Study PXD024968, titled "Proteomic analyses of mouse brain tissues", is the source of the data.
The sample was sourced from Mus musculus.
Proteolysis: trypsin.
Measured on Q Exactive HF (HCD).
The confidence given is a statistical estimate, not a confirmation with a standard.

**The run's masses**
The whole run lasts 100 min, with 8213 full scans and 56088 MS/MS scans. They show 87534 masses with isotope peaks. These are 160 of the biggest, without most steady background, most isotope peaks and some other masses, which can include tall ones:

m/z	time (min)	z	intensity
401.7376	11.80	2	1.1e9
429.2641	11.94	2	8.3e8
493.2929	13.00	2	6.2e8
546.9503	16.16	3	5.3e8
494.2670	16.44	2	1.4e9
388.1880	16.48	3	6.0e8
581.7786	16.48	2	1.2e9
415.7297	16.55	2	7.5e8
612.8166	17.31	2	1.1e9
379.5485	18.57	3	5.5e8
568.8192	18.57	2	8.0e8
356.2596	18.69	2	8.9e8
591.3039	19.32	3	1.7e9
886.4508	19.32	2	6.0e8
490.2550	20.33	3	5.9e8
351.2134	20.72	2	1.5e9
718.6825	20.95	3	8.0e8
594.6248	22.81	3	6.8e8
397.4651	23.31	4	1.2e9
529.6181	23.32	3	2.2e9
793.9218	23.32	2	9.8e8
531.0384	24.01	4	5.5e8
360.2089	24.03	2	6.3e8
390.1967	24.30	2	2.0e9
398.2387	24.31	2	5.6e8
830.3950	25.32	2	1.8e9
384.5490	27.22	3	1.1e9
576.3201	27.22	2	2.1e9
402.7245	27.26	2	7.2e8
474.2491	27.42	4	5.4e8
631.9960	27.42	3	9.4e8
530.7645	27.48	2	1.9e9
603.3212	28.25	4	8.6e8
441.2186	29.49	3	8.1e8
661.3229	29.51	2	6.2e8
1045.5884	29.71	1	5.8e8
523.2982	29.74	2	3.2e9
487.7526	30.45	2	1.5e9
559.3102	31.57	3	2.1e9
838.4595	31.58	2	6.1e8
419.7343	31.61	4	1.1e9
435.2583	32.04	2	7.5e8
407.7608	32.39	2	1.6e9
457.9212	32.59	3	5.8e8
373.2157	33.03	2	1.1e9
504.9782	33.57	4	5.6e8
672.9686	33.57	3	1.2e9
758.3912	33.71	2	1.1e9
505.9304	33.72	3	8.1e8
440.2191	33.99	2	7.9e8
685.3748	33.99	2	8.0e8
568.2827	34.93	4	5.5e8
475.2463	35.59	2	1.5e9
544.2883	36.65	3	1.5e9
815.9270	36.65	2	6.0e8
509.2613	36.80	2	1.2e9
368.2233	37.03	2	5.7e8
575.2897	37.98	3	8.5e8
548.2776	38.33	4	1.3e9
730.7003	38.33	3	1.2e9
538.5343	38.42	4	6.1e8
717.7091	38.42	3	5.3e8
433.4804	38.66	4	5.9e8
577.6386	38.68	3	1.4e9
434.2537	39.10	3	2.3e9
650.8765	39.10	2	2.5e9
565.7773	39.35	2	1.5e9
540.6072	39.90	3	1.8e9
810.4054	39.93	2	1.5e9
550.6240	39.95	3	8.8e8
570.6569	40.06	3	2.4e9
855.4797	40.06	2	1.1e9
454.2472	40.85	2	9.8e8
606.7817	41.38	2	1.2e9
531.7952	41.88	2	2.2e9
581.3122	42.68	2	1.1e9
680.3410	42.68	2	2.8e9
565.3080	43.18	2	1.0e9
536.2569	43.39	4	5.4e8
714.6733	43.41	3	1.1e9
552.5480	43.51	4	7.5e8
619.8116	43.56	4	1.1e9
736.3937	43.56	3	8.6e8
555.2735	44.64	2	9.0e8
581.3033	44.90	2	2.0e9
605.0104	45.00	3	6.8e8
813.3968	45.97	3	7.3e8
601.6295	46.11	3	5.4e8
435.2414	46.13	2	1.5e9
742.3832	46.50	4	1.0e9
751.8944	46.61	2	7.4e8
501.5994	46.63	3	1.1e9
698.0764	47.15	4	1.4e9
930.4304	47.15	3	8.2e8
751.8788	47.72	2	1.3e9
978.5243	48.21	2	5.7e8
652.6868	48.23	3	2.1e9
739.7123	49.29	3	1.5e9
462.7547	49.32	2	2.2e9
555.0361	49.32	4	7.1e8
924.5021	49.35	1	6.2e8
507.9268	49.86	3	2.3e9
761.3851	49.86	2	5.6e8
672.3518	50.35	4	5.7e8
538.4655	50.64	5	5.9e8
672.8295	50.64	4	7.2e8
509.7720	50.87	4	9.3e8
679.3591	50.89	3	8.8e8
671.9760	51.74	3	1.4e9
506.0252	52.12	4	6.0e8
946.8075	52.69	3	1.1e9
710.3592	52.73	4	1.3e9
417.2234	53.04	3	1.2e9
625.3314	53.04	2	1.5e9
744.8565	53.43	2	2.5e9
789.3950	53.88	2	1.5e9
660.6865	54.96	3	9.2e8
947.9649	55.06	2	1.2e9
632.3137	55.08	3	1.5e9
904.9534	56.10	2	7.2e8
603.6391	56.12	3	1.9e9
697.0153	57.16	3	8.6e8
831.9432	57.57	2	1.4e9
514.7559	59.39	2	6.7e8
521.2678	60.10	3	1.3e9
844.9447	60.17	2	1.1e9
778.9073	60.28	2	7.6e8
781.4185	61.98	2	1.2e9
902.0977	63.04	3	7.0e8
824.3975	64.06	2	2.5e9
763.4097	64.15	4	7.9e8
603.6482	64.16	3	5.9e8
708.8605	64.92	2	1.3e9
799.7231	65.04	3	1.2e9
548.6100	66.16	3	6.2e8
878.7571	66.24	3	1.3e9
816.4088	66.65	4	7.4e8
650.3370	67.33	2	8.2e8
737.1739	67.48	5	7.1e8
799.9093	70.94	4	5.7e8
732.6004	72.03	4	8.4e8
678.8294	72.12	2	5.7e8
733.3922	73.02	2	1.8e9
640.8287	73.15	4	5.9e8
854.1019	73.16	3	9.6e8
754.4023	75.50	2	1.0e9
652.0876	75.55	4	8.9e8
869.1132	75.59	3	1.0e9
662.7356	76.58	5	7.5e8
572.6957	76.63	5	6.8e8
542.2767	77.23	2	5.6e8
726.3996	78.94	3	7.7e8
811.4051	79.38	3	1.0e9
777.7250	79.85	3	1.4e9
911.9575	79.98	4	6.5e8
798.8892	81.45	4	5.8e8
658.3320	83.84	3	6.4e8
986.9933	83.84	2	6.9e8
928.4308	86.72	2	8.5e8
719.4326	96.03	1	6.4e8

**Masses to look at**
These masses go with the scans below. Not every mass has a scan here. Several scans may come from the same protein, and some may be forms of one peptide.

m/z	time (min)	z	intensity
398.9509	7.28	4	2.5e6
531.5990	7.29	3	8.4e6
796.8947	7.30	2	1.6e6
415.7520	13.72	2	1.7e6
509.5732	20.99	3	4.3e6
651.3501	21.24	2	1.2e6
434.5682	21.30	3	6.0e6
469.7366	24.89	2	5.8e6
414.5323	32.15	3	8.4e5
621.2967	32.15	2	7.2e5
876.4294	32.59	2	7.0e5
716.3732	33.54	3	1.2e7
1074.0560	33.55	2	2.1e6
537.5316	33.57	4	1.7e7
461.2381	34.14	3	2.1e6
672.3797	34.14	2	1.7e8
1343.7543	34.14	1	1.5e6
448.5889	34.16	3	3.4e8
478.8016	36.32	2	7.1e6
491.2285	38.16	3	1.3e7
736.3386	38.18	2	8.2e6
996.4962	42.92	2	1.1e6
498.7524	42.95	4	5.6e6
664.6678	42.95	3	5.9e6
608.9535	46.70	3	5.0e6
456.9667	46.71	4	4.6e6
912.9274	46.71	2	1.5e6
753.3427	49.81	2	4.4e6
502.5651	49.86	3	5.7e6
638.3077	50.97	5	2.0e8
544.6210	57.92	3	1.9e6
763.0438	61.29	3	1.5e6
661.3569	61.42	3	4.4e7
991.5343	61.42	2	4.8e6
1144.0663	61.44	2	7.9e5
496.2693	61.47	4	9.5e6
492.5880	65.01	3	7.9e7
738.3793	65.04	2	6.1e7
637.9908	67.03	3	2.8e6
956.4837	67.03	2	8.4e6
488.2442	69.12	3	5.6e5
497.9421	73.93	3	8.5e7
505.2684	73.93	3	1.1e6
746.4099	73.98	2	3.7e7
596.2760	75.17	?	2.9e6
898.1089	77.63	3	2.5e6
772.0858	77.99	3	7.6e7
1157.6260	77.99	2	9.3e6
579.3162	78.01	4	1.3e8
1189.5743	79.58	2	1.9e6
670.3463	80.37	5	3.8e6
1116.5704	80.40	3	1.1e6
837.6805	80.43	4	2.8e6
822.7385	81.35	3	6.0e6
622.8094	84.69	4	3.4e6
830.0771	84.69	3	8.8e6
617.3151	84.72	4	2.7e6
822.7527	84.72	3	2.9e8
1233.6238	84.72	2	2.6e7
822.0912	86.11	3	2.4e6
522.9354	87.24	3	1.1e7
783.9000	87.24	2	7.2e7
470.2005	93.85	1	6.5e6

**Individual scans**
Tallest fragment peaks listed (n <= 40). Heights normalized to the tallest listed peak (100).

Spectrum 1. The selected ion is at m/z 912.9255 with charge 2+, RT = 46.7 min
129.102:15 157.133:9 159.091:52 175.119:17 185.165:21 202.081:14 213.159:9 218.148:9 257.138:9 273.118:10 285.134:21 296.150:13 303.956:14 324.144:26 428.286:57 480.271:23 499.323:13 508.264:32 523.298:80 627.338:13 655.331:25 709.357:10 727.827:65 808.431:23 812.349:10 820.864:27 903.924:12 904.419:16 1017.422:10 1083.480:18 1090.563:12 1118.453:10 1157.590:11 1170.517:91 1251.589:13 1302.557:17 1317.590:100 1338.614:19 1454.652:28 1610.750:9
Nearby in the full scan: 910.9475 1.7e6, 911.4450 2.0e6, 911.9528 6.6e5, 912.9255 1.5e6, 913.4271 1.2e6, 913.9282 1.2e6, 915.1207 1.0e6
Interpreted peaks: 1317.590 y11, 1170.517 y10, 523.298 y4, 727.827 y12^2, 159.091 immonium W, 508.264 b4, 1454.652 y12, 820.864 y13^2, 324.144 internal WH, 655.331 b5, 808.431 y7, 480.271 a4, 285.134 internal HF, 1083.480 y9, 175.119 y1, 1302.557 b11, 904.419 p-NH3^2, 627.338 a5, 296.150 internal WH-CO, 903.924 p-H2O^2, 1017.422 b8, 812.349 y13-NH3^2, 709.357 y6, 257.138 internal HF-CO, 157.133 a2
Match: ALWHFSC(+57.02)DVADGKYR
Match probability: 99%

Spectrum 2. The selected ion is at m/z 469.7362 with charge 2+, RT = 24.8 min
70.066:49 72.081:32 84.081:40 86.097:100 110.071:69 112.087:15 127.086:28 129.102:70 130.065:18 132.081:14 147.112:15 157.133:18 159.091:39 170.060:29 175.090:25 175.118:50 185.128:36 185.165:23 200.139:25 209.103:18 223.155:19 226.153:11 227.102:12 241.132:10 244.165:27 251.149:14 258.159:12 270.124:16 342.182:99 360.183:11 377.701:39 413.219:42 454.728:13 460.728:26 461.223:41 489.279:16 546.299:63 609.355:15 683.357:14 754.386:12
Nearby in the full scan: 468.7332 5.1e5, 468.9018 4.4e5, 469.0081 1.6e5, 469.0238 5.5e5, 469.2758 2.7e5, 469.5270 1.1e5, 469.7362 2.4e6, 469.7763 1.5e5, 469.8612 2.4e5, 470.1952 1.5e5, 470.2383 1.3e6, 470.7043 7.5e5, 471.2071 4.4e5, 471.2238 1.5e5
Interpreted peaks: 86.097 immonium L/I, 175.118 y1, 461.223 p-NH3^2, 460.728 p-H2O^2, 200.139 a2, 489.279 y4, 112.087 immonium R-NH3
Match: NLAENISR, carrying a sodium ion in place of a proton (+21.982 Da) at an undetermined site
Match probability: 25%

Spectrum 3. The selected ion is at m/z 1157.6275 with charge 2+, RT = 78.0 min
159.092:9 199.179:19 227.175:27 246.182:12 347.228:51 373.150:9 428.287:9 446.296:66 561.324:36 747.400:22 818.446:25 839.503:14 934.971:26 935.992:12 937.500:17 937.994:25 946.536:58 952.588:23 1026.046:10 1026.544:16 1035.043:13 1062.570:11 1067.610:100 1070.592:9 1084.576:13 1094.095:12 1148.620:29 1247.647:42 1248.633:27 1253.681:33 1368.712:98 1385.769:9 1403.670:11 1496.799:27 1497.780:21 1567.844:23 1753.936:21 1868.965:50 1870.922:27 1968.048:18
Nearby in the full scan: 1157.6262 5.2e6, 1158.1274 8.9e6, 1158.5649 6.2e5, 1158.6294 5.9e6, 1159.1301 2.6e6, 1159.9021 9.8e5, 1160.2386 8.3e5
Interpreted peaks: 1067.610 b9, 1368.712 b11, 446.296 y4, 946.536 y8, 347.228 y3, 1868.965 b15, 1247.647 y10, 561.324 y5, 1253.681 b10, 1148.620 p-H2O^2, 227.175 b2, 1496.799 b12, 934.971 b15^2, 818.446 y7, 937.994 y15^2 isotope, 1567.844 b13, 952.588 b8, 747.400 y6, 1753.936 b14, 199.179 a2, 1968.048 b16, 937.500 y15^2, 1026.544 b17-NH3^2, 839.503 b7, 1084.576 b18^2, 1035.043 b17^2, 246.182 y2, 1026.046 b17-H2O^2, 373.150 internal AWD, 159.092 immonium W, 428.287 y4-H2O
Match: ILVDLERLDWDKAWDVTVK
Match probability: 99%

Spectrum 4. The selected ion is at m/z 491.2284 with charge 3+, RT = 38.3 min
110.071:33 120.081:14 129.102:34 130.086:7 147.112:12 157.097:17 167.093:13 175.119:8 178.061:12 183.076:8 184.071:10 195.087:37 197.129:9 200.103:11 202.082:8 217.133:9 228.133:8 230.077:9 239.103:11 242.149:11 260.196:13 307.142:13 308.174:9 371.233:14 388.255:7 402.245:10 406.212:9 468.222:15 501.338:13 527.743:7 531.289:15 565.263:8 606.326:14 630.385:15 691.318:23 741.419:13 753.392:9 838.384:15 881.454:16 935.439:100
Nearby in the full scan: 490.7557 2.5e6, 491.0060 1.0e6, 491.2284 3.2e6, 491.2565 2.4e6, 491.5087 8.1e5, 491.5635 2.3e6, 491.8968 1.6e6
Interpreted peaks: 935.439 y7, 195.087 internal GH, 110.071 immonium H, 691.318 y5, 838.384 y6, 531.289 y4, 468.222 y7^2, 120.081 immonium F, 167.093 internal GH-CO, 402.245 y3, 230.077 b2, 308.174 internal LGH, 565.263 y9^2, 175.119 y1, 202.082 a2, 527.743 y8-H2O^2
Match: NDLGHPFC(+57.02)ENLR
Match probability: 99%
Probable second peptide in the scan: VGAFTVVC(+57.02)K, 2+, precursor 490.76. Ions: 147.112 y1, 157.097 b2, 228.133 b3, 307.142 y2, 406.212 y3, 606.326 y5, 753.392 y6, 881.454 y8

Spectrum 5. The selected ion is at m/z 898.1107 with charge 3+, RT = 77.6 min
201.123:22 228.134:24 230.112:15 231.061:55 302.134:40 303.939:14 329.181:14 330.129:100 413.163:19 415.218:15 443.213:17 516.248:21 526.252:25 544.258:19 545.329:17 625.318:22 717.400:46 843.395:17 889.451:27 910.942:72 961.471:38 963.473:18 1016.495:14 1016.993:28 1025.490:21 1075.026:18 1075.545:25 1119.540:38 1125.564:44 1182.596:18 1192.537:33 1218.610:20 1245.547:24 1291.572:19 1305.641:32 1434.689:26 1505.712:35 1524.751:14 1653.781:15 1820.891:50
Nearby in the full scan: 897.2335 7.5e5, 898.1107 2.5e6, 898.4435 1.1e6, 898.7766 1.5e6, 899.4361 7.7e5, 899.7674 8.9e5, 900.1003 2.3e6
Interpreted peaks: 330.129 b3, 910.942 y16^2, 231.061 b2, 1820.891 y16, 717.400 y5, 1125.564 y20^2, 302.134 a3, 961.471 y17^2, 1119.540 y9, 1505.712 y13, 1305.641 y11, 1016.993 y18-NH3^2, 889.451 y7, 1434.689 y12, 526.252 b5-H2O, 228.134 internal VQ, 201.123 internal TV, 625.318 b6-H2O, 1025.490 y18^2, 516.248 internal PAFAE, 1218.610 y10, 544.258 b5, 1075.026 y19^2, 443.213 b4, 415.218 a4, 230.112 internal QT, 1016.495 y18-H2O^2, 329.181 internal TVQ
Match: N(+0.98)DVITVQTPAFAESVTEGDVRWEK
Match probability: 98%

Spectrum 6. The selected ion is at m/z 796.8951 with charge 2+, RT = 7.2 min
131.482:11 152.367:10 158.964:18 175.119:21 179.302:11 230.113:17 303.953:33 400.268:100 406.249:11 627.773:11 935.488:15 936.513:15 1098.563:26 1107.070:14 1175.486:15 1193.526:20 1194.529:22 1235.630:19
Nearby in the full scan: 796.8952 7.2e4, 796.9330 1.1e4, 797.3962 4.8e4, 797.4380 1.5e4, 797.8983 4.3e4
Interpreted peaks: 400.268 y3, 1098.563 y8, 1194.529 b9 isotope, 175.119 y1, 1193.526 b9, 1235.630 y9, 230.113 b2, 935.488 y7
Match: TQQHYYEKDPKR
Match probability: 99%

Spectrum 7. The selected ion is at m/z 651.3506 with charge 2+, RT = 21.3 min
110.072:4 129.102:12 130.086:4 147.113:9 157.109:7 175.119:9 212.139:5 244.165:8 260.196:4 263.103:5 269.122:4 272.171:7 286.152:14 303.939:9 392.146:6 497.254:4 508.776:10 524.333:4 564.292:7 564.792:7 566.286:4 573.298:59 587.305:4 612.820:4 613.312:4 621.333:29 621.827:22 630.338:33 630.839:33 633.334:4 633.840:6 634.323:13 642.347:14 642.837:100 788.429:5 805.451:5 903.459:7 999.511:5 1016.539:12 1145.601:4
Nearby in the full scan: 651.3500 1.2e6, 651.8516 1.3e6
Interpreted peaks: 642.837 p-NH3^2, 573.298 y9^2, 642.347 p-H2O^2, 286.152 b2, 1016.539 y8, 508.776 y8^2, 175.119 y1, 157.109 y1-H2O, 564.792 y9-NH3^2, 272.171 y2, 564.292 b9^2, 805.451 y6, 999.511 y8-NH3, 788.429 y6-NH3, 497.254 b4, 269.122 b2-NH3, 1145.601 y9
Match: REPNRFMVPR
Match probability: 99%

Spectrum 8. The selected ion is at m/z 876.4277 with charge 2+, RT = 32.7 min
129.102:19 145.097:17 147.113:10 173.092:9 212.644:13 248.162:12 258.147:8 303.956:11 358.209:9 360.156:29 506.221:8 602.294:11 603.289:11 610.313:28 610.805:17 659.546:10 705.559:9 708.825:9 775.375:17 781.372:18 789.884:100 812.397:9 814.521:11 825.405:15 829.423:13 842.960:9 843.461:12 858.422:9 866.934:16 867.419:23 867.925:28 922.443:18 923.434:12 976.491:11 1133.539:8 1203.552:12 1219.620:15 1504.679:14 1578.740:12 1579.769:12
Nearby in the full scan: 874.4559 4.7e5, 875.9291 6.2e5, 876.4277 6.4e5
Interpreted peaks: none
Match: not identified

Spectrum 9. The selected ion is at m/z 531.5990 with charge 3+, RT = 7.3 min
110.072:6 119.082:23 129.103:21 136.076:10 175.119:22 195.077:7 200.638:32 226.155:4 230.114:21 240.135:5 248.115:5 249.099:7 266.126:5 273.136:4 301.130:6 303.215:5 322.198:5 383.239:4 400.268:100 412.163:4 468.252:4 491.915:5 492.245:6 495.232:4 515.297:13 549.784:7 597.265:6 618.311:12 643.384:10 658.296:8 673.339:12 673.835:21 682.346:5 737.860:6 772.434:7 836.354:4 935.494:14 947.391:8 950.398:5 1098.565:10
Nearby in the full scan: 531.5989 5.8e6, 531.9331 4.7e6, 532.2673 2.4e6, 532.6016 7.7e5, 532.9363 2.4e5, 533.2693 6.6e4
Same neutral mass as scan 6, at another charge and at about the same time. Shared peaks include that scan's b2, y1, y3, y7 and y8.
Interpreted peaks: 400.268 y3, 200.638 y3^2, 175.119 y1, 230.114 b2, 673.835 y10-NH3^2, 935.494 y7, 515.297 y4, 618.311 y9^2, 673.339 y10-H2O^2, 1098.565 y8, 643.384 y5, 136.076 immonium Y, 658.296 b5, 549.784 y8^2, 772.434 y6, 301.130 internal HY, 110.072 immonium H, 597.265 b9^2, 737.860 y11-NH3^2, 266.126 internal QH, 682.346 y10^2, 322.198 y5^2, 303.215 y2, 950.398 b7, 495.232 b4, 383.239 y3-NH3, 226.155 internal PK, 273.136 internal HY-CO, 468.252 y7^2
Match: TQQHYYEKDPKR
Match probability: 99%

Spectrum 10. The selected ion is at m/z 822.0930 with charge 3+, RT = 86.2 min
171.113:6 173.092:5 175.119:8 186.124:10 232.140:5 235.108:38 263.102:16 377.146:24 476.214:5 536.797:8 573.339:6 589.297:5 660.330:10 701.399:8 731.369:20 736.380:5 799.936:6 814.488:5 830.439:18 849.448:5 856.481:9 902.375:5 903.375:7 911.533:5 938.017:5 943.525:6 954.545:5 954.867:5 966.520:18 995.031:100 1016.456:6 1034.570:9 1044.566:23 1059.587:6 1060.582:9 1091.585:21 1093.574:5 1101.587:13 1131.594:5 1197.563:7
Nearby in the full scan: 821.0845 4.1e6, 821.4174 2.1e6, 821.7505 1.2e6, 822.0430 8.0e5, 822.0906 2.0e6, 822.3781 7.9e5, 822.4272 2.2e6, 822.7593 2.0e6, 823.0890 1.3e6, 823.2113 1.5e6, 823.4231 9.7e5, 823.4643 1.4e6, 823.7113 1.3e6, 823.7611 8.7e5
Interpreted peaks: 995.031 y18^2, 235.108 a2, 377.146 b3, 1044.566 y19^2, 966.520 y17^2, 263.102 b2, 1101.587 y20^2, 856.481 y15^2, 536.797 y9^2, 175.119 y1, 171.113 internal AV, 799.936 y14^2, 938.017 y16^2, 476.214 b4
Match: DFNVGGYIQAVLDRNLAENISR
Match probability: 90%

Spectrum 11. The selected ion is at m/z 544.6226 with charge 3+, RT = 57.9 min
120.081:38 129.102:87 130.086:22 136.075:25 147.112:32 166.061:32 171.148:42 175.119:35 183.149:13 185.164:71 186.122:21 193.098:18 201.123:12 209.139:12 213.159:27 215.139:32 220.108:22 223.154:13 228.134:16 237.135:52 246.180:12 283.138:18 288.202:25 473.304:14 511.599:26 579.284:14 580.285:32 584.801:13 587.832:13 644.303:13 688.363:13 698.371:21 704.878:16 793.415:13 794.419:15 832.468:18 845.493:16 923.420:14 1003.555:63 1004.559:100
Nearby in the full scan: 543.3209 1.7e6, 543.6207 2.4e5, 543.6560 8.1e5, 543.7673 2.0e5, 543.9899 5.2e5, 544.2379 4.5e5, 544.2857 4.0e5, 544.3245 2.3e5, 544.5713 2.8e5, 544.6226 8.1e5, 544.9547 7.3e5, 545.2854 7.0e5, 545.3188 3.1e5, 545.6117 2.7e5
Interpreted peaks: 129.102 y1-H2O, 237.135 b2, 120.081 immonium F, 147.112 y1, 580.285 b10^2, 511.599 y13^3, 130.086 y1-NH3, 698.371 y12^2, 473.304 y4, 584.801 y10^2, 209.139 a2, 246.180 y2
Match: VHINPNSLFDVQVK with a sodium ion in place of a proton (+21.982 Da) (unlocalised)
Match probability: 40%

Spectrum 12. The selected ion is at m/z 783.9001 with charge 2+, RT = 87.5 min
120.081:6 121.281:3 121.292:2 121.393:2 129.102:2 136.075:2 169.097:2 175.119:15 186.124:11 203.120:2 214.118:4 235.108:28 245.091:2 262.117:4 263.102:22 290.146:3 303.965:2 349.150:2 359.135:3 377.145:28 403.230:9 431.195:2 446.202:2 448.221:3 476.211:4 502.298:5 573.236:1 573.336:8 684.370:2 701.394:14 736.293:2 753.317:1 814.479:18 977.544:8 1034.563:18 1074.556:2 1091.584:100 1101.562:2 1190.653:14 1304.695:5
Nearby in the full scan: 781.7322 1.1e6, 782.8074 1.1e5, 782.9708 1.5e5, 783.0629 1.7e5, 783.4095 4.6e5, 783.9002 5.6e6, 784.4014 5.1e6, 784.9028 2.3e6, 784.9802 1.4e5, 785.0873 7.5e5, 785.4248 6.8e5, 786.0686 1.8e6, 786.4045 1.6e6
Compared with scan 10, this peptide measures about 897.47 Da lighter. The peaks in common include scan 10's b2, b3, b4 and y1.
Interpreted peaks: 1091.584 y10, 377.145 b3, 235.108 a2, 263.102 b2, 814.479 y7, 1034.563 y9, 175.119 y1, 1190.653 y11, 701.394 y6, 186.124 internal NV-CO, 403.230 y3, 573.336 y5, 977.544 y8, 120.081 immonium F, 1304.695 y12, 502.298 y4, 214.118 internal NV, 262.117 internal FN, 476.211 b4, 448.221 a4, 359.135 b3-H2O, 290.146 y2, 349.150 a3, 684.370 y6-NH3, 136.075 immonium Y, 736.293 b7-NH3, 1074.556 y10-NH3, 245.091 b2-H2O, 753.317 b7, 573.236 b6-NH3
Match: DFNVGGYIQAVLDR
Match probability: 99%

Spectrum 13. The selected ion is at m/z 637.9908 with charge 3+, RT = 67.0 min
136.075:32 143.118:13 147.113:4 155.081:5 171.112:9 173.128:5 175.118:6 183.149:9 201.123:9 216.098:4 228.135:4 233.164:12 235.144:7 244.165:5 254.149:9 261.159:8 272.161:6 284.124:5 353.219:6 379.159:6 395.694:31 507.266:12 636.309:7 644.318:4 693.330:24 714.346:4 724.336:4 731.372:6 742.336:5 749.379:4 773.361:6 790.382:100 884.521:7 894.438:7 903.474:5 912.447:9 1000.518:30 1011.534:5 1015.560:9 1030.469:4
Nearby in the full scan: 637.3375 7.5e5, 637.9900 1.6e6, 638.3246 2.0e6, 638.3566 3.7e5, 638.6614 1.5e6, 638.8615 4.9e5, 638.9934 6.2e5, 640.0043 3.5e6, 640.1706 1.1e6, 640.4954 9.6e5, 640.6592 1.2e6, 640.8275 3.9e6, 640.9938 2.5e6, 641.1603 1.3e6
Interpreted peaks: 790.382 y7, 136.075 immonium Y, 395.694 y7^2, 1000.518 y9, 693.330 y6, 143.118 a2, 507.266 y4, 254.149 b3-H2O, 171.112 b2, 201.123 internal VT, 912.447 b8, 636.309 y5, 894.438 b8-H2O, 353.219 b4-H2O, 731.372 b7-H2O, 272.161 b3, 379.159 internal YTN, 773.361 y7-NH3, 175.118 y1, 903.474 y8, 155.081 internal PG, 173.128 internal VT-CO, 244.165 a3, 284.124 internal PGE, 216.098 internal TN, 749.379 b7
Match: AVTVYTNYPLPGEAFNR
Match probability: 99%

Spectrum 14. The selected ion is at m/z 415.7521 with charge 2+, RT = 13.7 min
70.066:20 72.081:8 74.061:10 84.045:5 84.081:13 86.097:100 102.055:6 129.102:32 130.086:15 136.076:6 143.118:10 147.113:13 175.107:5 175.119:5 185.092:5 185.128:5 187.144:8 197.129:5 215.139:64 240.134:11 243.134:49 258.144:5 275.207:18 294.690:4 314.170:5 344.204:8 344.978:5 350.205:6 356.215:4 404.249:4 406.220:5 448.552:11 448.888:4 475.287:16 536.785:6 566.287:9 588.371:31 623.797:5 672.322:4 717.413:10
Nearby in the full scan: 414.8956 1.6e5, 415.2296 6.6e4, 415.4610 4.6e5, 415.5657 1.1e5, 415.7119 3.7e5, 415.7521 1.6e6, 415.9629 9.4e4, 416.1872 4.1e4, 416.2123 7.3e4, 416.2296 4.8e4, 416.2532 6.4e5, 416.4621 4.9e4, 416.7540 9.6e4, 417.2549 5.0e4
Interpreted peaks: 86.097 immonium L/I, 215.139 a2, 243.134 b2, 129.102 y1-H2O, 588.371 y5, 275.207 y2, 475.287 y4, 130.086 y1-NH3, 84.081 immonium K-NH3, 147.113 y1, 240.134 internal EK-H2O, 717.413 y6, 102.055 immonium E, 350.205 y6-H2O^2, 258.144 internal EK, 84.045 immonium E-H2O, 314.170 internal ELA, 185.128 internal LA, 294.690 y5^2, 356.215 b3, 404.249 y3
Match: LELAEKK
Match probability: 50%
Could also be: LEIAEKK (confidence 50%)
The I/L forms fit the peaks equally well.

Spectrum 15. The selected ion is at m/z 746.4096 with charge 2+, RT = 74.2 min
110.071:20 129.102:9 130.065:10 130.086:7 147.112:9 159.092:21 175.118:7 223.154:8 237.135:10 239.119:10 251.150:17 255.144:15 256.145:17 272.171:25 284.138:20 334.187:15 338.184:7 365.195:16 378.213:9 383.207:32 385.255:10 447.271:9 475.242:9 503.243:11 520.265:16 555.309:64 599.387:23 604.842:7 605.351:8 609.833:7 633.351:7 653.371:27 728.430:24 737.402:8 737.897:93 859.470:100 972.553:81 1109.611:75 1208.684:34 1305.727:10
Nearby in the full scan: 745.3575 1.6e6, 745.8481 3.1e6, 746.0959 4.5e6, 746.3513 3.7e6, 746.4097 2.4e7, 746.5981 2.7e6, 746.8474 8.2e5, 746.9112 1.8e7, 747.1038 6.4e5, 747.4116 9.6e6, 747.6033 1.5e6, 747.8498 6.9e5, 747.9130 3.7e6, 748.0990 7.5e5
Interpreted peaks: 859.470 y7, 737.897 p-NH3^2, 972.553 y8, 1109.611 y9, 555.309 y9^2, 1208.684 y10, 383.207 b3, 653.371 y11^2, 272.171 y2, 728.430 y6, 599.387 y5, 159.092 immonium W, 284.138 b2, 110.071 immonium H, 251.150 internal HL, 256.145 a2, 520.265 b4, 365.195 b3-H2O, 255.144 y2-NH3, 334.187 internal PVH, 237.135 internal VH, 385.255 y3, 1305.727 y11, 447.271 internal PVHL, 223.154 internal HL-CO, 605.351 a5, 737.402 p-H2O^2, 175.118 y1, 604.842 y10^2, 633.351 b5
Match: WPVHLMETLLPR
Match probability: 99%

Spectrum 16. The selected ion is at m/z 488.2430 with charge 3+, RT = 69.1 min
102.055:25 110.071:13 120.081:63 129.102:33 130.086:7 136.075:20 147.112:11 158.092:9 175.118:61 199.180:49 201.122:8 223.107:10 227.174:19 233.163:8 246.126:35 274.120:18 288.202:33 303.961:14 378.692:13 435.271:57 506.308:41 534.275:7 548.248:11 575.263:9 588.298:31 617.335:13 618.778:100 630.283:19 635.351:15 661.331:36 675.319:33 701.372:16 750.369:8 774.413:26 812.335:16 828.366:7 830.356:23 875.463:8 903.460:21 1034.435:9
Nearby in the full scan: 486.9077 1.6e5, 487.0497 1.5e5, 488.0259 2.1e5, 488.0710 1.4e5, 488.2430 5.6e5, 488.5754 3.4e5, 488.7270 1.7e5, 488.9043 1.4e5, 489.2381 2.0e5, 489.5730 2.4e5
Interpreted peaks: 618.778 y10^2, 120.081 immonium F, 175.118 y1, 435.271 y3, 199.180 a2, 506.308 y4, 288.202 y2, 675.319 y11^2, 102.055 immonium E, 136.075 immonium Y, 227.174 b2, 635.351 y5, 617.335 y5-H2O, 575.263 y9^2, 158.092 y1-NH3, 201.122 internal LS, 750.369 y6, 828.366 b7
Match: LLSYVDDEAFIR with a sodium ion in place of a proton (+21.982 Da); the site is not settled
Match probability: 90%

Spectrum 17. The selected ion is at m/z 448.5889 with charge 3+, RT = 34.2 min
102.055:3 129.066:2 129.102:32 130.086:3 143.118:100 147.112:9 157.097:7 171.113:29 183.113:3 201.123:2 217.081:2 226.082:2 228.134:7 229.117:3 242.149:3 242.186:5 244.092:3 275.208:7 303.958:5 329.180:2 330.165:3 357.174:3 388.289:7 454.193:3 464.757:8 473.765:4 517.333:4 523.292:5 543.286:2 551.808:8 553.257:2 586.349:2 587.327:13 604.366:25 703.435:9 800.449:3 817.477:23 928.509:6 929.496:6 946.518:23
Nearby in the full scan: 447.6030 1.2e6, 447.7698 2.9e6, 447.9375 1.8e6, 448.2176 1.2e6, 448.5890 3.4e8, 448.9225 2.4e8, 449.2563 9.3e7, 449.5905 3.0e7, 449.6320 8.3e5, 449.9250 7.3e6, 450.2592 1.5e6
Interpreted peaks: 143.118 a2, 129.102 y1-H2O, 171.113 b2, 604.366 y5, 817.477 y7, 946.518 y8, 587.327 y11^2, 703.435 y6, 147.112 y1, 551.808 y10^2, 464.757 y8-H2O^2, 157.097 internal GV, 228.134 internal AGV, 388.289 y3, 275.208 y2, 928.509 y8-H2O, 929.496 y8-NH3, 523.292 y9^2, 242.186 internal LK, 473.765 y8^2, 517.333 y4, 130.086 y1-NH3, 229.117 internal VE, 330.165 internal SEL, 800.449 y7-NH3, 357.174 internal AGVE, 242.149 b3, 244.092 internal EN, 102.055 immonium E, 201.123 internal VE-CO, 217.081 internal SE, 226.082 internal EN-H2O, 129.066 internal AG, 586.349 y5-H2O
Match: GLAGVENVSELKK
Match probability: 99%

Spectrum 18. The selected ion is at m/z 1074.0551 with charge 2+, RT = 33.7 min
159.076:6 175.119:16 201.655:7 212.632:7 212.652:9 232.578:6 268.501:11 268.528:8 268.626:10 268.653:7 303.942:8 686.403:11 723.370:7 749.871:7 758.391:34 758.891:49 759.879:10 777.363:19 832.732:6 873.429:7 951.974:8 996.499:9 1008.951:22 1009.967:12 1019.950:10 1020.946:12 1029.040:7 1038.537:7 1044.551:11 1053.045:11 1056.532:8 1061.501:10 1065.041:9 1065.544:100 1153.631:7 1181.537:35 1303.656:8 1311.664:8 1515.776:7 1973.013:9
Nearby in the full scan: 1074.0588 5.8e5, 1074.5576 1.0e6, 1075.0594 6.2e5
Interpreted peaks: 1065.544 p-NH3^2, 175.119 y1, 686.403 y7, 996.499 b8, 1973.013 b19, 1065.041 p-H2O^2, 1311.664 y13, 1038.537 y11, 873.429 b16^2, 723.370 b6
Match: RINMAHLC(+57.02)IAGSHAVNGVAR
Match probability: 90%

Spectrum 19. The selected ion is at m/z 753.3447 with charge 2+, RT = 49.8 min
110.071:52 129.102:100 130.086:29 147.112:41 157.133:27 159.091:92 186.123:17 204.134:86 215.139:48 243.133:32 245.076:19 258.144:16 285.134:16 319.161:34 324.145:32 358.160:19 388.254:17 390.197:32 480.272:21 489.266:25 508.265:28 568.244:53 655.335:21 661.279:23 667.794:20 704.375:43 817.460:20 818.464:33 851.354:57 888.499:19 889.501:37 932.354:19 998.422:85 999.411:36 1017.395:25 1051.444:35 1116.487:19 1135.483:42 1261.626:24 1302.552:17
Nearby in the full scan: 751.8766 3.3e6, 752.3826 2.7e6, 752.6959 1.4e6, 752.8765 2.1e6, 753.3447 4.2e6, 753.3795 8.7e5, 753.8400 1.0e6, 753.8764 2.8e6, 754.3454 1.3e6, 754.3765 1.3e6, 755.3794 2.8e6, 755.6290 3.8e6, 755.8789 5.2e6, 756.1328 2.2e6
Relative to scan 1, the neutral mass is about 319.16 Da lighter. Recurring here: scan 1's b4, b5 and b11. Shifted by that mass: scan 1's y4 to 204.134 (y2 here), y6 to 390.197 (y4 here), y7 to 489.266 (y5 here), y10 to 851.354 (y8 here), y11 to 998.422 (y9 here).
Interpreted peaks: 129.102 y1-H2O, 159.091 immonium W, 204.134 y2, 998.422 y9, 851.354 y8, 568.244 y10^2, 110.071 immonium H, 1135.483 y10, 147.112 y1, 999.411 b8-H2O, 319.161 y3, 324.145 internal WH, 390.197 y4, 130.086 y1-NH3, 508.265 b4, 157.133 a2, 489.266 y5, 661.279 y11^2, 480.272 a4, 655.335 b5, 1116.487 b9, 1302.552 b11, 186.123 y2-H2O, 285.134 internal HF
Match: ALWHFSC(+57.02)DVADGK
Match probability: 99%
Probable second peptide in the scan: IEDEQALGMQLQK, 2+, precursor 751.88. Ions: 243.133 b2, 358.160 b3, 388.254 y3, 704.375 y6, 817.460 y7, 888.499 y8

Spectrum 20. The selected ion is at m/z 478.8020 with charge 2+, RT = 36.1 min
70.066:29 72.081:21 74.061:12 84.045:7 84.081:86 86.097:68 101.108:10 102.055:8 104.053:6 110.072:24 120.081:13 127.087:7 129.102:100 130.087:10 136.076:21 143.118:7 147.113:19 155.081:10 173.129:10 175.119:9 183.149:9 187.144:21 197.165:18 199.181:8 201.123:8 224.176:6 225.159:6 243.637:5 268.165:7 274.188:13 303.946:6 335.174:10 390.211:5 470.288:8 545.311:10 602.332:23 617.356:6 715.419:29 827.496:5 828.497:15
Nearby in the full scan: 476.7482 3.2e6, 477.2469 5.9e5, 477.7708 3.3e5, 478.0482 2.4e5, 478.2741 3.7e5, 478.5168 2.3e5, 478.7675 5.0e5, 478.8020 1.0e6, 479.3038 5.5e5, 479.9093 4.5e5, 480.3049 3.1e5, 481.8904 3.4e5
Interpreted peaks: 129.102 y1-H2O, 84.081 immonium K-NH3, 86.097 immonium L/I, 715.419 y7, 70.066 immonium P, 602.332 y6, 147.113 y1, 828.497 y8, 545.311 y5, 130.087 y1-NH3, 101.108 a1, 335.174 y3, 470.288 p-NH3^2, 268.165 internal LGP, 225.159 b2-NH3, 104.053 immonium M, 224.176 b2-H2O
Match: KLLGPLGMK
Match probability: 99%

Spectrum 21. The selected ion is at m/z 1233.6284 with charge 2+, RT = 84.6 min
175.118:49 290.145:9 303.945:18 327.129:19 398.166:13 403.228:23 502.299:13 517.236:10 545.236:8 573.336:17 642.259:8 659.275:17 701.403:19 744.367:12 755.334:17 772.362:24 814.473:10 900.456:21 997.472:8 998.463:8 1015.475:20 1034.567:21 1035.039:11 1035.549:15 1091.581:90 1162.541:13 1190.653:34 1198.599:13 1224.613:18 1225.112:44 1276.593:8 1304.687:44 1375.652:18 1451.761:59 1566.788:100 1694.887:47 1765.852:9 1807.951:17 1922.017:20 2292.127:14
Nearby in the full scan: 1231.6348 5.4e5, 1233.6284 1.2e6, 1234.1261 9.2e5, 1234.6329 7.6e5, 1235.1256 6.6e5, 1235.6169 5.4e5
Against scan 12, the neutral mass is about 899.46 Da heavier. The peaks in common include that scan's y4, y5, y6, y7, y9, y10, y11 and y12. Moved by the same mass: scan 12's b2 to 1162.541 (b10 here), b3 to 1276.593 (b11 here), b4 to 1375.652 (b12 here).
Interpreted peaks: 1566.788 y14, 1091.581 y10, 1451.761 y13, 175.118 y1, 1694.887 y15, 1304.687 y12, 1225.112 p-NH3^2, 1190.653 y11, 772.362 b7, 403.228 y3, 1034.567 y9, 900.456 b8, 1922.017 y17, 1015.475 b9, 327.129 internal PND, 701.403 y6, 1224.613 p-H2O^2, 1375.652 b12, 573.336 y5, 1807.951 y16, 659.275 b6, 755.334 b7-NH3, 1035.549 y18^2 isotope, 2292.127 b21, 1162.541 b10, 502.299 y4, 398.166 b4, 744.367 a7, 1035.039 y18^2, 814.473 y7, 517.236 a5, 1765.852 b16, 290.145 y2, 545.236 b5, 997.472 b9-H2O, 642.259 b6-NH3, 1276.593 b11, 998.463 b9-NH3
Match: APNDFNLKDFNVGGYIQAVLDR
Match probability: 99%

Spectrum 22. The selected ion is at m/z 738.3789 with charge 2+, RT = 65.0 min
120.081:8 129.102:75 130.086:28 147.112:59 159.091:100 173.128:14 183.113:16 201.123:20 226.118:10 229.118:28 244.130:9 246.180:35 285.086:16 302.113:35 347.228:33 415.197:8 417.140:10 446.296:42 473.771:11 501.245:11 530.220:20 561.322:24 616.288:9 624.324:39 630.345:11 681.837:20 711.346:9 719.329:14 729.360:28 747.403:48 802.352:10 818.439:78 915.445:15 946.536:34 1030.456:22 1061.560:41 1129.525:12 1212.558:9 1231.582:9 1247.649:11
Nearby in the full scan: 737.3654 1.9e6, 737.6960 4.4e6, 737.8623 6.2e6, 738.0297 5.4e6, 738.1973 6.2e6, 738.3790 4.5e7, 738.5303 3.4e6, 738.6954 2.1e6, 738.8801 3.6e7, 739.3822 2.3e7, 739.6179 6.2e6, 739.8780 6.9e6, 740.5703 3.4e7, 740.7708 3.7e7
Against scan 3, the neutral mass is about 838.50 Da lighter. The peaks in common include that scan's y2, y3, y4, y5, y6, y7, y8 and y10. Shifted by that mass: that scan's b9 to 229.118 (b2 here), b11 to 530.220 (b4 here), b13 to 729.360 (b6 here), b15 to 1030.456 (b8 here), b16 to 1129.525 (b9 here).
Interpreted peaks: 159.091 immonium W, 818.439 y7, 129.102 y1-H2O, 147.112 y1, 747.403 y6, 446.296 y4, 1061.560 y9, 624.324 y10^2, 246.180 y2, 302.113 internal DW, 946.536 y8, 347.228 y3, 229.118 b2, 130.086 y1-NH3, 729.360 b6, 561.322 y5, 1030.456 b8, 681.837 y11^2, 530.220 b4, 201.123 a2, 1129.525 b9, 501.245 internal WDKA, 473.771 y8^2, 1247.649 y10, 417.140 internal DWD, 1212.558 b10-H2O, 244.130 internal DK, 711.346 b6-H2O, 415.197 b3
Match: LDWDKAWDVTVK
Match probability: 99%

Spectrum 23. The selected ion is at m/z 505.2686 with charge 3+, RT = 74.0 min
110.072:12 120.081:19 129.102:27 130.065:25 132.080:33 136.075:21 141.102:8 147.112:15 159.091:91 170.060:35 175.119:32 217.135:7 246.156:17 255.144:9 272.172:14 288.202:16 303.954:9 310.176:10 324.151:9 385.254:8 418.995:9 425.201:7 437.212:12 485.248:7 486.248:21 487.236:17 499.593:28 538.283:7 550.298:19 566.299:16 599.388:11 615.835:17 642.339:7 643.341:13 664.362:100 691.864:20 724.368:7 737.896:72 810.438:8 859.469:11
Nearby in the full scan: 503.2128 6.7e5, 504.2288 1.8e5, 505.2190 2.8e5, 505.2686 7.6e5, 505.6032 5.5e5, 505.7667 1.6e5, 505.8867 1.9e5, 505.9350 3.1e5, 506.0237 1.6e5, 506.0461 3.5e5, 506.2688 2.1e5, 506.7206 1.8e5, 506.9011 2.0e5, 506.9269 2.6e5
Compared with scan 15, this peptide measures about 21.98 Da heavier. The peaks in common include scan 15's y1, y2, y3 and y5. Moved by the same mass, divided by the ion's charge: that scan's y9^2 to 566.299, y10^2 to 615.835, y11^2 to 664.362.
Interpreted peaks: 664.362 y11^2, 159.091 immonium W, 175.119 y1, 499.593 p-NH3^3, 615.835 y10^2, 566.299 y9^2, 272.172 y2, 110.072 immonium H, 599.388 y5, 255.144 y2-NH3, 385.254 y3
Match: WPVHLMETLLPR with a sodium ion in place of a proton (+21.982 Da) (unlocalised)
Match probability: 90%

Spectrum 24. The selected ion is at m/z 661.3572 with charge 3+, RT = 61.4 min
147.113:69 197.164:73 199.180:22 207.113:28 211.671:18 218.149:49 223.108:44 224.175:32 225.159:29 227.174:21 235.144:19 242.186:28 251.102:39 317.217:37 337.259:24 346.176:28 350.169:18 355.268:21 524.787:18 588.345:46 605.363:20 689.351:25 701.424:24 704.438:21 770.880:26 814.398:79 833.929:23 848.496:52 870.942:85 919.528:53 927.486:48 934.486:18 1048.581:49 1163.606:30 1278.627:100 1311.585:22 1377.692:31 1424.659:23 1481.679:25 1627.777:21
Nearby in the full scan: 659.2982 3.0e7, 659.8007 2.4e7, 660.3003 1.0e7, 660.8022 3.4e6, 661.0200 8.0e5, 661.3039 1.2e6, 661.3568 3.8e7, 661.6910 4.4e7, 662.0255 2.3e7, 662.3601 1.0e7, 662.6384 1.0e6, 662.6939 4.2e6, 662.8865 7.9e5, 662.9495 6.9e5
Interpreted peaks: 1278.627 y11, 870.942 y15^2, 814.398 y14^2, 147.113 y1, 919.528 y8, 848.496 y7, 1048.581 y9, 218.149 y2, 927.486 y16^2, 588.345 y5, 223.108 internal SY-CO, 251.102 internal SY, 317.217 y3, 224.175 b2-H2O, 1377.692 y12, 1163.606 y10, 225.159 b2-NH3, 242.186 b2, 770.880 y13^2, 689.351 y12^2, 337.259 b3-H2O, 701.424 y6, 199.180 internal LL-CO, 355.268 b3, 227.174 internal LL, 1627.777 y14, 704.438 b6, 605.363 b5, 934.486 b8, 524.787 y9^2, 350.169 internal SYV
Match: KLLSYVDDEAFIRDVAK
Match probability: 99%

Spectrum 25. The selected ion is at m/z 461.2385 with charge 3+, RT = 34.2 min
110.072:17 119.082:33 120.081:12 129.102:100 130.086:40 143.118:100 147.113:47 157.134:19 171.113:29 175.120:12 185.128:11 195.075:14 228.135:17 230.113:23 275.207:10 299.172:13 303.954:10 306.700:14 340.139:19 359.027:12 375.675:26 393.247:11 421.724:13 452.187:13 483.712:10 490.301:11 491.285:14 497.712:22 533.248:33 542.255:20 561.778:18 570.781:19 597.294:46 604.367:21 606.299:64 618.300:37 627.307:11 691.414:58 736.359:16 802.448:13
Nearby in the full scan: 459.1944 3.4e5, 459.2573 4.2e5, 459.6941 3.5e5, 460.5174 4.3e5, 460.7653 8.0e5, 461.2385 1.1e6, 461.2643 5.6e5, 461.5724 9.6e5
Compared with scan 17, this peptide measures about 37.95 Da heavier. Shared peaks include that scan's b2, y1, y2 and y5. Moved by the same mass, divided by the ion's charge: scan 17's y10^2 to 570.781, y11^2 to 606.299.
Interpreted peaks: 129.102 y1-H2O, 143.118 a2, 606.299 y11^2, 147.113 y1, 597.294 y11-H2O^2, 130.086 y1-NH3, 618.300 b12^2, 171.113 b2, 604.367 y5, 570.781 y10^2, 157.134 internal LA-CO, 561.778 y10-H2O^2, 228.135 internal AGV, 299.172 b4, 185.128 internal LA, 275.207 y2
Match: GLAGVENVSELKK and a calcium ion in place of two protons (+37.947 Da), position not fixed by the fragments
Match probability: 90%

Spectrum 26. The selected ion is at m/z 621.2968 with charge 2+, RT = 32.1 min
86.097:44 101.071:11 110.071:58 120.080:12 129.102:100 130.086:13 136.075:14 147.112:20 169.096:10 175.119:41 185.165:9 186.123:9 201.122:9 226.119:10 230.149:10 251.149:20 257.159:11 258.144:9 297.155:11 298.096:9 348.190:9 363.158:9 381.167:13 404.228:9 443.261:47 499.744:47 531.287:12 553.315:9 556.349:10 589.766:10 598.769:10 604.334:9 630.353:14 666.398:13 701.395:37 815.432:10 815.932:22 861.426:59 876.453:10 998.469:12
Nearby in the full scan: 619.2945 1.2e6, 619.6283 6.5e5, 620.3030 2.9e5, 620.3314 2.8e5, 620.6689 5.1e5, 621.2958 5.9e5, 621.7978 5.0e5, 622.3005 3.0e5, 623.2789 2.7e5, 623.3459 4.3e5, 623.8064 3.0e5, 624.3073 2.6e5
Interpreted peaks: 861.426 y8, 110.071 immonium H, 499.744 y9^2, 86.097 immonium L/I, 175.119 y1, 701.395 y7, 630.353 y6, 381.167 b3, 998.469 y9, 531.287 y5, 363.158 b3-H2O, 298.096 internal HC(+57.02)
Match: GWHC(+57.02)AVALGDR
Match probability: 99%

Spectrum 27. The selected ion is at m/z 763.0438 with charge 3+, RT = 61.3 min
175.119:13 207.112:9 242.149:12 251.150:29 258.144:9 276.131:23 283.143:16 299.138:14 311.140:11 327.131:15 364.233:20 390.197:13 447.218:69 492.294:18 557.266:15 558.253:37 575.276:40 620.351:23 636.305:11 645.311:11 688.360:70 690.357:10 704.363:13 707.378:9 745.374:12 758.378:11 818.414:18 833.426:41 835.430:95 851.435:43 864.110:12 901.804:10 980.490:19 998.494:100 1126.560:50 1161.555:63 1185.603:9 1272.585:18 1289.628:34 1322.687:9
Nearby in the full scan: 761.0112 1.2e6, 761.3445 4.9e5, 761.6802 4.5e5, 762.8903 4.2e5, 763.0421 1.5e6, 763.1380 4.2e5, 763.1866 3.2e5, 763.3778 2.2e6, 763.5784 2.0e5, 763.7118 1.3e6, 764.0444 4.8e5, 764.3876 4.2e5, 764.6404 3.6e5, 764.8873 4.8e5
Interpreted peaks: 998.494 b9, 835.430 y7, 688.360 y6, 447.218 y4, 1161.555 y9, 1126.560 b10, 851.435 b8, 833.426 b8-H2O, 575.276 y5, 558.253 y5-NH3, 1289.628 b11, 251.150 b2, 620.351 b5, 276.131 internal FQ, 364.233 b3, 980.490 b9-H2O, 492.294 b4, 1272.585 b11-NH3, 283.143 internal YF-CO, 557.266 y5-H2O, 327.131 internal YY, 299.138 internal YY-CO, 390.197 y3, 242.149 internal LQ, 645.311 b11^2, 311.140 internal YF, 636.305 b11-H2O^2, 690.357 b6-NH3, 707.378 b6, 258.144 y2-H2O
Match: LHLQQSGSFQYYFLQGNEK
Match probability: 99%

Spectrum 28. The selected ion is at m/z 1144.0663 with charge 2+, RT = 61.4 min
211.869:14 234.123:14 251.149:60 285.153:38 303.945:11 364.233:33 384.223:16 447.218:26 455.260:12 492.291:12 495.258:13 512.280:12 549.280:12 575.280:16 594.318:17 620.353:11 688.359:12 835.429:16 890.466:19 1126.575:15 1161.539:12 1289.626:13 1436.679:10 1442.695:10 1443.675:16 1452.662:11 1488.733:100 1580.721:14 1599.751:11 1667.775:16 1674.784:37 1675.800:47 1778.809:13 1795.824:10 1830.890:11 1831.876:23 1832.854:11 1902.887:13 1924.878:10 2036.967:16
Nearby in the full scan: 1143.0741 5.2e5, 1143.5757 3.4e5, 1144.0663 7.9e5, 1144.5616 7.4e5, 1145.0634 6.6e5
The same neutral mass as scan 27, at another charge and at about the same time. The peaks in common include that scan's b3, b4, b5, b11, y4, y5, y6 and y7.
Interpreted peaks: 251.149 b2, 364.233 b3, 447.218 y4, 575.280 y5, 1667.775 y14, 835.429 y7, 2036.967 y17, 1580.721 y13, 1778.809 y15-NH3, 1289.626 b11, 688.359 y6, 492.291 b4, 620.353 b5, 1599.751 b13, 1795.824 y15, 1436.679 y11
Match: LHLQQSGSFQYYFLQGNEK
Match probability: 90%

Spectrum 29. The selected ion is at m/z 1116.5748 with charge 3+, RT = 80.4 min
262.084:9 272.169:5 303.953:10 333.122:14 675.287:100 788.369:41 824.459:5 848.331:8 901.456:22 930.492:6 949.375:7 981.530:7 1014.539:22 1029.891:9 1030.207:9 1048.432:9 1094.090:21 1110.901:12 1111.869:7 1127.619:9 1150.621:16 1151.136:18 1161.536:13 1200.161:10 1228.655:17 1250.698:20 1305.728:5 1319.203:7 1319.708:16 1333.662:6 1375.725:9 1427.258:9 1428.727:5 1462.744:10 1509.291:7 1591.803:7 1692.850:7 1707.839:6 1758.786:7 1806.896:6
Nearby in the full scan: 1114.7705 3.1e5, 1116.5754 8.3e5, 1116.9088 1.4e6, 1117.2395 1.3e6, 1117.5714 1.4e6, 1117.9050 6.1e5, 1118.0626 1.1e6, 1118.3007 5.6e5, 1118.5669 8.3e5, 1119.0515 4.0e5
Interpreted peaks: 1094.090 y18^2, 1250.698 y21^2, 1319.708 y22^2 isotope, 1150.621 y19^2, 333.122 b3, 1161.536 b10, 1110.901 p-NH3^3, 1200.161 y20^2, 1048.432 b9, 262.084 b2, 848.331 b7, 949.375 b8, 1319.203 y22^2, 272.169 y2, 1305.728 y11, 824.459 y13^2
Match: TC(+57.02)AYTNHTVLPEALERWPVHLMETLLPR
Match probability: 90%
Probable second peptide in the scan: ANIENTESFTLLIIPEC(+57.02)NR, 2+, precursor 1117.56. Ions: 675.287 y5, 788.369 y6, 901.456 y7, 1014.539 y8, 1127.619 y9, 1333.662 b12, 1375.725 y11, 1591.803 y13, 1692.850 y14, 1806.896 y15

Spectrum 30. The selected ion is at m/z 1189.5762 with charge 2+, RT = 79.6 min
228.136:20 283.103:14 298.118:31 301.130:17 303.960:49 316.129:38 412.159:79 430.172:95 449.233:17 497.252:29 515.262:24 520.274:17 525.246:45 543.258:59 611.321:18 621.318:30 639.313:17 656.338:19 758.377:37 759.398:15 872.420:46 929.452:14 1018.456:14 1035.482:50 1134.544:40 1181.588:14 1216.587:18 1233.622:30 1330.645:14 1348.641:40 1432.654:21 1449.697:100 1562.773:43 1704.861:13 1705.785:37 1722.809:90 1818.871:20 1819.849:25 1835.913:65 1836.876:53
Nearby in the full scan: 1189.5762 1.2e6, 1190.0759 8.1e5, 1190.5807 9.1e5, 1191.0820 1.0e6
Interpreted peaks: 1449.697 y13, 430.172 b3, 1722.809 y15, 412.159 b3-H2O, 543.258 b4, 1035.482 y9, 872.420 y8, 525.246 b4-H2O, 1562.773 y14, 1134.544 y10, 1348.641 y12, 316.129 b2, 1705.785 y15-NH3, 758.377 y7, 298.118 b2-H2O, 1233.622 y11, 621.318 y6, 515.262 a4, 1432.654 y13-NH3, 228.136 internal NI, 1818.871 y16-NH3, 656.338 b5, 1216.587 y11-NH3, 449.233 y4, 520.274 y5, 301.130 internal WN, 639.313 b5-NH3, 929.452 b7, 1330.645 y12-H2O, 1018.456 y9-NH3
Match: EWNILC(+57.02)ITDVVYNHTATNSK
Match probability: 99%

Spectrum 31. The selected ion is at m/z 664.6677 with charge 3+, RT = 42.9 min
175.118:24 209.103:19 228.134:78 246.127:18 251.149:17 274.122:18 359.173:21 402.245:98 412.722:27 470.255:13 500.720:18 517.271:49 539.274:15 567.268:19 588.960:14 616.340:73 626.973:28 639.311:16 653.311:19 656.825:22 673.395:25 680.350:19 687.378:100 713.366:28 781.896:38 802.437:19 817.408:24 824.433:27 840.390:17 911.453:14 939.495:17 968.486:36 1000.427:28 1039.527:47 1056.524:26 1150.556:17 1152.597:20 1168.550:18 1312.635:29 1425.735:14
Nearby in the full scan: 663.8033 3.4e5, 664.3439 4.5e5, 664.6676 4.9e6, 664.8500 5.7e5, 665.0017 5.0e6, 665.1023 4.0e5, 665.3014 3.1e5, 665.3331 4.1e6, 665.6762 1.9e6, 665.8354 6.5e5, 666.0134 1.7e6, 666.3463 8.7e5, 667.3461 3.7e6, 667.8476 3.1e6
Interpreted peaks: 687.378 y7, 402.245 y4, 228.134 b2, 616.340 y6, 517.271 y5, 1039.527 y11, 781.896 y15^2, 968.486 y10, 1312.635 y13, 713.366 y14^2, 626.973 y18^3, 412.722 y8^2, 824.433 y8, 817.408 y16^2, 175.118 y1, 656.825 y13^2, 359.173 b3, 1152.597 y12, 653.311 b12^2, 567.268 b5, 209.103 internal AH, 680.350 b6, 274.122 internal LC(+57.02), 1168.550 b11, 246.127 internal LC(+57.02)-CO, 251.149 internal HL, 840.390 b7, 1150.556 b11-H2O, 539.274 a5, 588.960 y17^3, 1425.735 y14
Match: INMAHLC(+57.02)IAGSHAVN(+0.98)GVAR
Match probability: 99%

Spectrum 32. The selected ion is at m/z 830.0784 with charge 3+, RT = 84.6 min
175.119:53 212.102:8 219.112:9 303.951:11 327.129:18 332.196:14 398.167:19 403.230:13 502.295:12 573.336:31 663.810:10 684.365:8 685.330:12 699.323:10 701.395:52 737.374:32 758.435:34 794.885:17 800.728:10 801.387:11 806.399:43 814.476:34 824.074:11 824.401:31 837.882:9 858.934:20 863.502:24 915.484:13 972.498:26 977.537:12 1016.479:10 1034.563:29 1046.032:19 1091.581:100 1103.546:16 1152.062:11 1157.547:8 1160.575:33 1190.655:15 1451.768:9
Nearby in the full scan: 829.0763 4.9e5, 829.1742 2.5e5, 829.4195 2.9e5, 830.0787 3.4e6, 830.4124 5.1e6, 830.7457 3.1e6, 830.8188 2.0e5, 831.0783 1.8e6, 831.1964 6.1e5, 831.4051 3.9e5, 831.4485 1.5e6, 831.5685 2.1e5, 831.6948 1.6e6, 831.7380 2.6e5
Against scan 21, the neutral mass is about 21.97 Da heavier. Recurring here: scan 21's y4, y5, y6, y7, y9, y10, y11 and y13. Shifted by that mass, divided by the ion's charge: scan 21's y18^2 to 1046.032.
Interpreted peaks: 1091.581 y10, 175.119 y1, 701.395 y6, 806.399 y21^3, 814.476 y7, 1160.575 y20^2, 573.336 y5, 824.401 p-NH3^3, 1034.563 y9, 972.498 y17^2, 858.934 y15^2, 1046.032 y18^2, 398.167 b4, 327.129 internal PND, 794.885 y14^2, 1103.546 y19^2, 1190.655 y11, 403.230 y3, 915.484 y16^2, 502.295 y4, 977.537 y8, 824.074 p-H2O^3, 1152.062 y20-NH3^2, 699.323 b12^2, 1451.768 y13, 837.882 b15^2, 212.102 internal PN, 684.365 y6-NH3, 1157.547 b21^2
Match: APNDFNLKDFNVGGYIQAVLDR with a sodium ion in place of a proton (+21.982 Da) (unlocalised)
Match probability: 90%

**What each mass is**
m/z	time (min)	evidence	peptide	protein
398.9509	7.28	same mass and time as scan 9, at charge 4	TQQHYYEKDPKR	Pygm
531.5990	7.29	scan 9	TQQHYYEKDPKR	Pygm
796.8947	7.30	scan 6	TQQHYYEKDPKR	Pygm
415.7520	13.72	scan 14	LELAEKK (I or L uncertain)	Agl (or a close relative)
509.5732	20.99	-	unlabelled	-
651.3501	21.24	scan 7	REPNRFMVPR	Pygm
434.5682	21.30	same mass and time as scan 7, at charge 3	REPNRFMVPR	Pygm
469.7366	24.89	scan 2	NLAENISR with a sodium ion in place of a proton (+21.982 Da) (unlocalised) (only a guess)	Pygm (or a close relative), if the peptide is right
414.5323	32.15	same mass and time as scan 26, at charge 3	GWHC(+57.02)AVALGDR	Klhl31
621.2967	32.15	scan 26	GWHC(+57.02)AVALGDR	Klhl31
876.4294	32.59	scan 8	unlabelled	-
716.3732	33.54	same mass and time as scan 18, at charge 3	RINMAHLC(+57.02)IAGSHAVNGVAR	Pygm
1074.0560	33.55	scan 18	RINMAHLC(+57.02)IAGSHAVNGVAR	Pygm
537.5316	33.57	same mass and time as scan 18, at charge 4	RINMAHLC(+57.02)IAGSHAVNGVAR	Pygm
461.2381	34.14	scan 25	GLAGVENVSELKK plus a calcium ion in place of two protons (+37.947 Da), site not determined	Pygm
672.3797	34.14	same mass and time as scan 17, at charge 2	GLAGVENVSELKK	Pygm
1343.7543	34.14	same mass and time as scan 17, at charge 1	GLAGVENVSELKK	Pygm
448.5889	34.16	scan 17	GLAGVENVSELKK	Pygm
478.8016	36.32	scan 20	KLLGPLGMK	Agl
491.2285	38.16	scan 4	NDLGHPFC(+57.02)ENLR	Agl
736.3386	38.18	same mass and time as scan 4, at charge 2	NDLGHPFC(+57.02)ENLR	Agl
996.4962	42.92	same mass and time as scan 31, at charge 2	INMAHLC(+57.02)IAGSHAVN(+0.98)GVAR	Pygm
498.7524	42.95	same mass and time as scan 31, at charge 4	INMAHLC(+57.02)IAGSHAVN(+0.98)GVAR	Pygm
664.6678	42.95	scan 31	INMAHLC(+57.02)IAGSHAVN(+0.98)GVAR	Pygm
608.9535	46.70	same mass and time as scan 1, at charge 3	ALWHFSC(+57.02)DVADGKYR	Agl
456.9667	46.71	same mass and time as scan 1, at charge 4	ALWHFSC(+57.02)DVADGKYR	Agl
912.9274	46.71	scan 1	ALWHFSC(+57.02)DVADGKYR	Agl
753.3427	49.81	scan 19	ALWHFSC(+57.02)DVADGK	Agl
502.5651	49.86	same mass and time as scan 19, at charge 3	ALWHFSC(+57.02)DVADGK	Agl
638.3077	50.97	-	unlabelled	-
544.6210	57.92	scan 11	VHINPNSLFDVQVK + a sodium ion in place of a proton (+21.982 Da) (site open) (only a guess)	Pygm, if the peptide is right
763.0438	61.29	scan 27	LHLQQSGSFQYYFLQGNEK	Agl
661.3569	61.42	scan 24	KLLSYVDDEAFIRDVAK	Pygm
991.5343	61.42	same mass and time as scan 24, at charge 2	KLLSYVDDEAFIRDVAK	Pygm
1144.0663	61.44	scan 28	LHLQQSGSFQYYFLQGNEK	Agl
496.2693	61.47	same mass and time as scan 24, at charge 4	KLLSYVDDEAFIRDVAK	Pygm
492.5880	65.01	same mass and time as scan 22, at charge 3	LDWDKAWDVTVK	Pygm
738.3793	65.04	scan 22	LDWDKAWDVTVK	Pygm
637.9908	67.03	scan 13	AVTVYTNYPLPGEAFNR	Agl
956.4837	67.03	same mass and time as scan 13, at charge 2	AVTVYTNYPLPGEAFNR	Agl
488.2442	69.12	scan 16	LLSYVDDEAFIR + a sodium ion in place of a proton (+21.982 Da) (site open)	Pygm
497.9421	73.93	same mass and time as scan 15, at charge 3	WPVHLMETLLPR	Pygm
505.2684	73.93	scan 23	WPVHLMETLLPR, carrying a sodium ion in place of a proton (+21.982 Da) at an undetermined site	Pygm
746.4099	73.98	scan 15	WPVHLMETLLPR	Pygm
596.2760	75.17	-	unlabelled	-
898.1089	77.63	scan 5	N(+0.98)DVITVQTPAFAESVTEGDVRWEK	Dlst
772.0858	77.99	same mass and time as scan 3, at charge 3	ILVDLERLDWDKAWDVTVK	Pygm
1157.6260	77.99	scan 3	ILVDLERLDWDKAWDVTVK	Pygm
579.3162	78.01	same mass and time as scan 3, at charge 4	ILVDLERLDWDKAWDVTVK	Pygm
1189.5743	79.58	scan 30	EWNILC(+57.02)ITDVVYNHTATNSK	Agl
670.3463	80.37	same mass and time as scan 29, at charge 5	TC(+57.02)AYTNHTVLPEALERWPVHLMETLLPR	Pygm
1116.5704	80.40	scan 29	TC(+57.02)AYTNHTVLPEALERWPVHLMETLLPR	Pygm
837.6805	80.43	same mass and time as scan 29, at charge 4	TC(+57.02)AYTNHTVLPEALERWPVHLMETLLPR	Pygm
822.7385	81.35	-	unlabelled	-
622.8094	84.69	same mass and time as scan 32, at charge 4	APNDFNLKDFNVGGYIQAVLDR plus a sodium ion in place of a proton (+21.982 Da), site not determined	Pygm
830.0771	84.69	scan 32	APNDFNLKDFNVGGYIQAVLDR with a sodium ion in place of a proton (+21.982 Da); the site is not settled	Pygm
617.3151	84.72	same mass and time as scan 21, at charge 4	APNDFNLKDFNVGGYIQAVLDR	Pygm
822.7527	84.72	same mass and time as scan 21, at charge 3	APNDFNLKDFNVGGYIQAVLDR	Pygm
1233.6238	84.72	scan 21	APNDFNLKDFNVGGYIQAVLDR	Pygm
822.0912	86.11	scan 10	DFNVGGYIQAVLDRNLAENISR	Pygm
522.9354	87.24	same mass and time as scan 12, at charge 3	DFNVGGYIQAVLDR	Pygm
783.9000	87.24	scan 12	DFNVGGYIQAVLDR	Pygm
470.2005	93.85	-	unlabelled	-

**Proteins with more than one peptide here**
- Scans 1, 4, 13, 14, 19, 20, 27, 28 and 30: 8 peptides of Glycogen debranching enzyme (Agl, F8VPN4). These scans cover residues 43-59, 83-101, 207-226, 253-267, 950-961 and 1401-1415 of its 1532 residues. 1 of the peptides could also come from a close relative.
- Scans 3, 6, 7, 9, 10, 12, 15, 16, 17, 18, 21, 22, 23, 24, 25, 29, 31 and 32: 14 peptides of Glycogen phosphorylase, muscle form (Pygm, Q9WUB3). These scans cover residues 18-30, 71-82, 249-278, 353-399, 439-458, 521-537 and 593-602 of its 842 residues. Scans 2 and 11 may belong here too.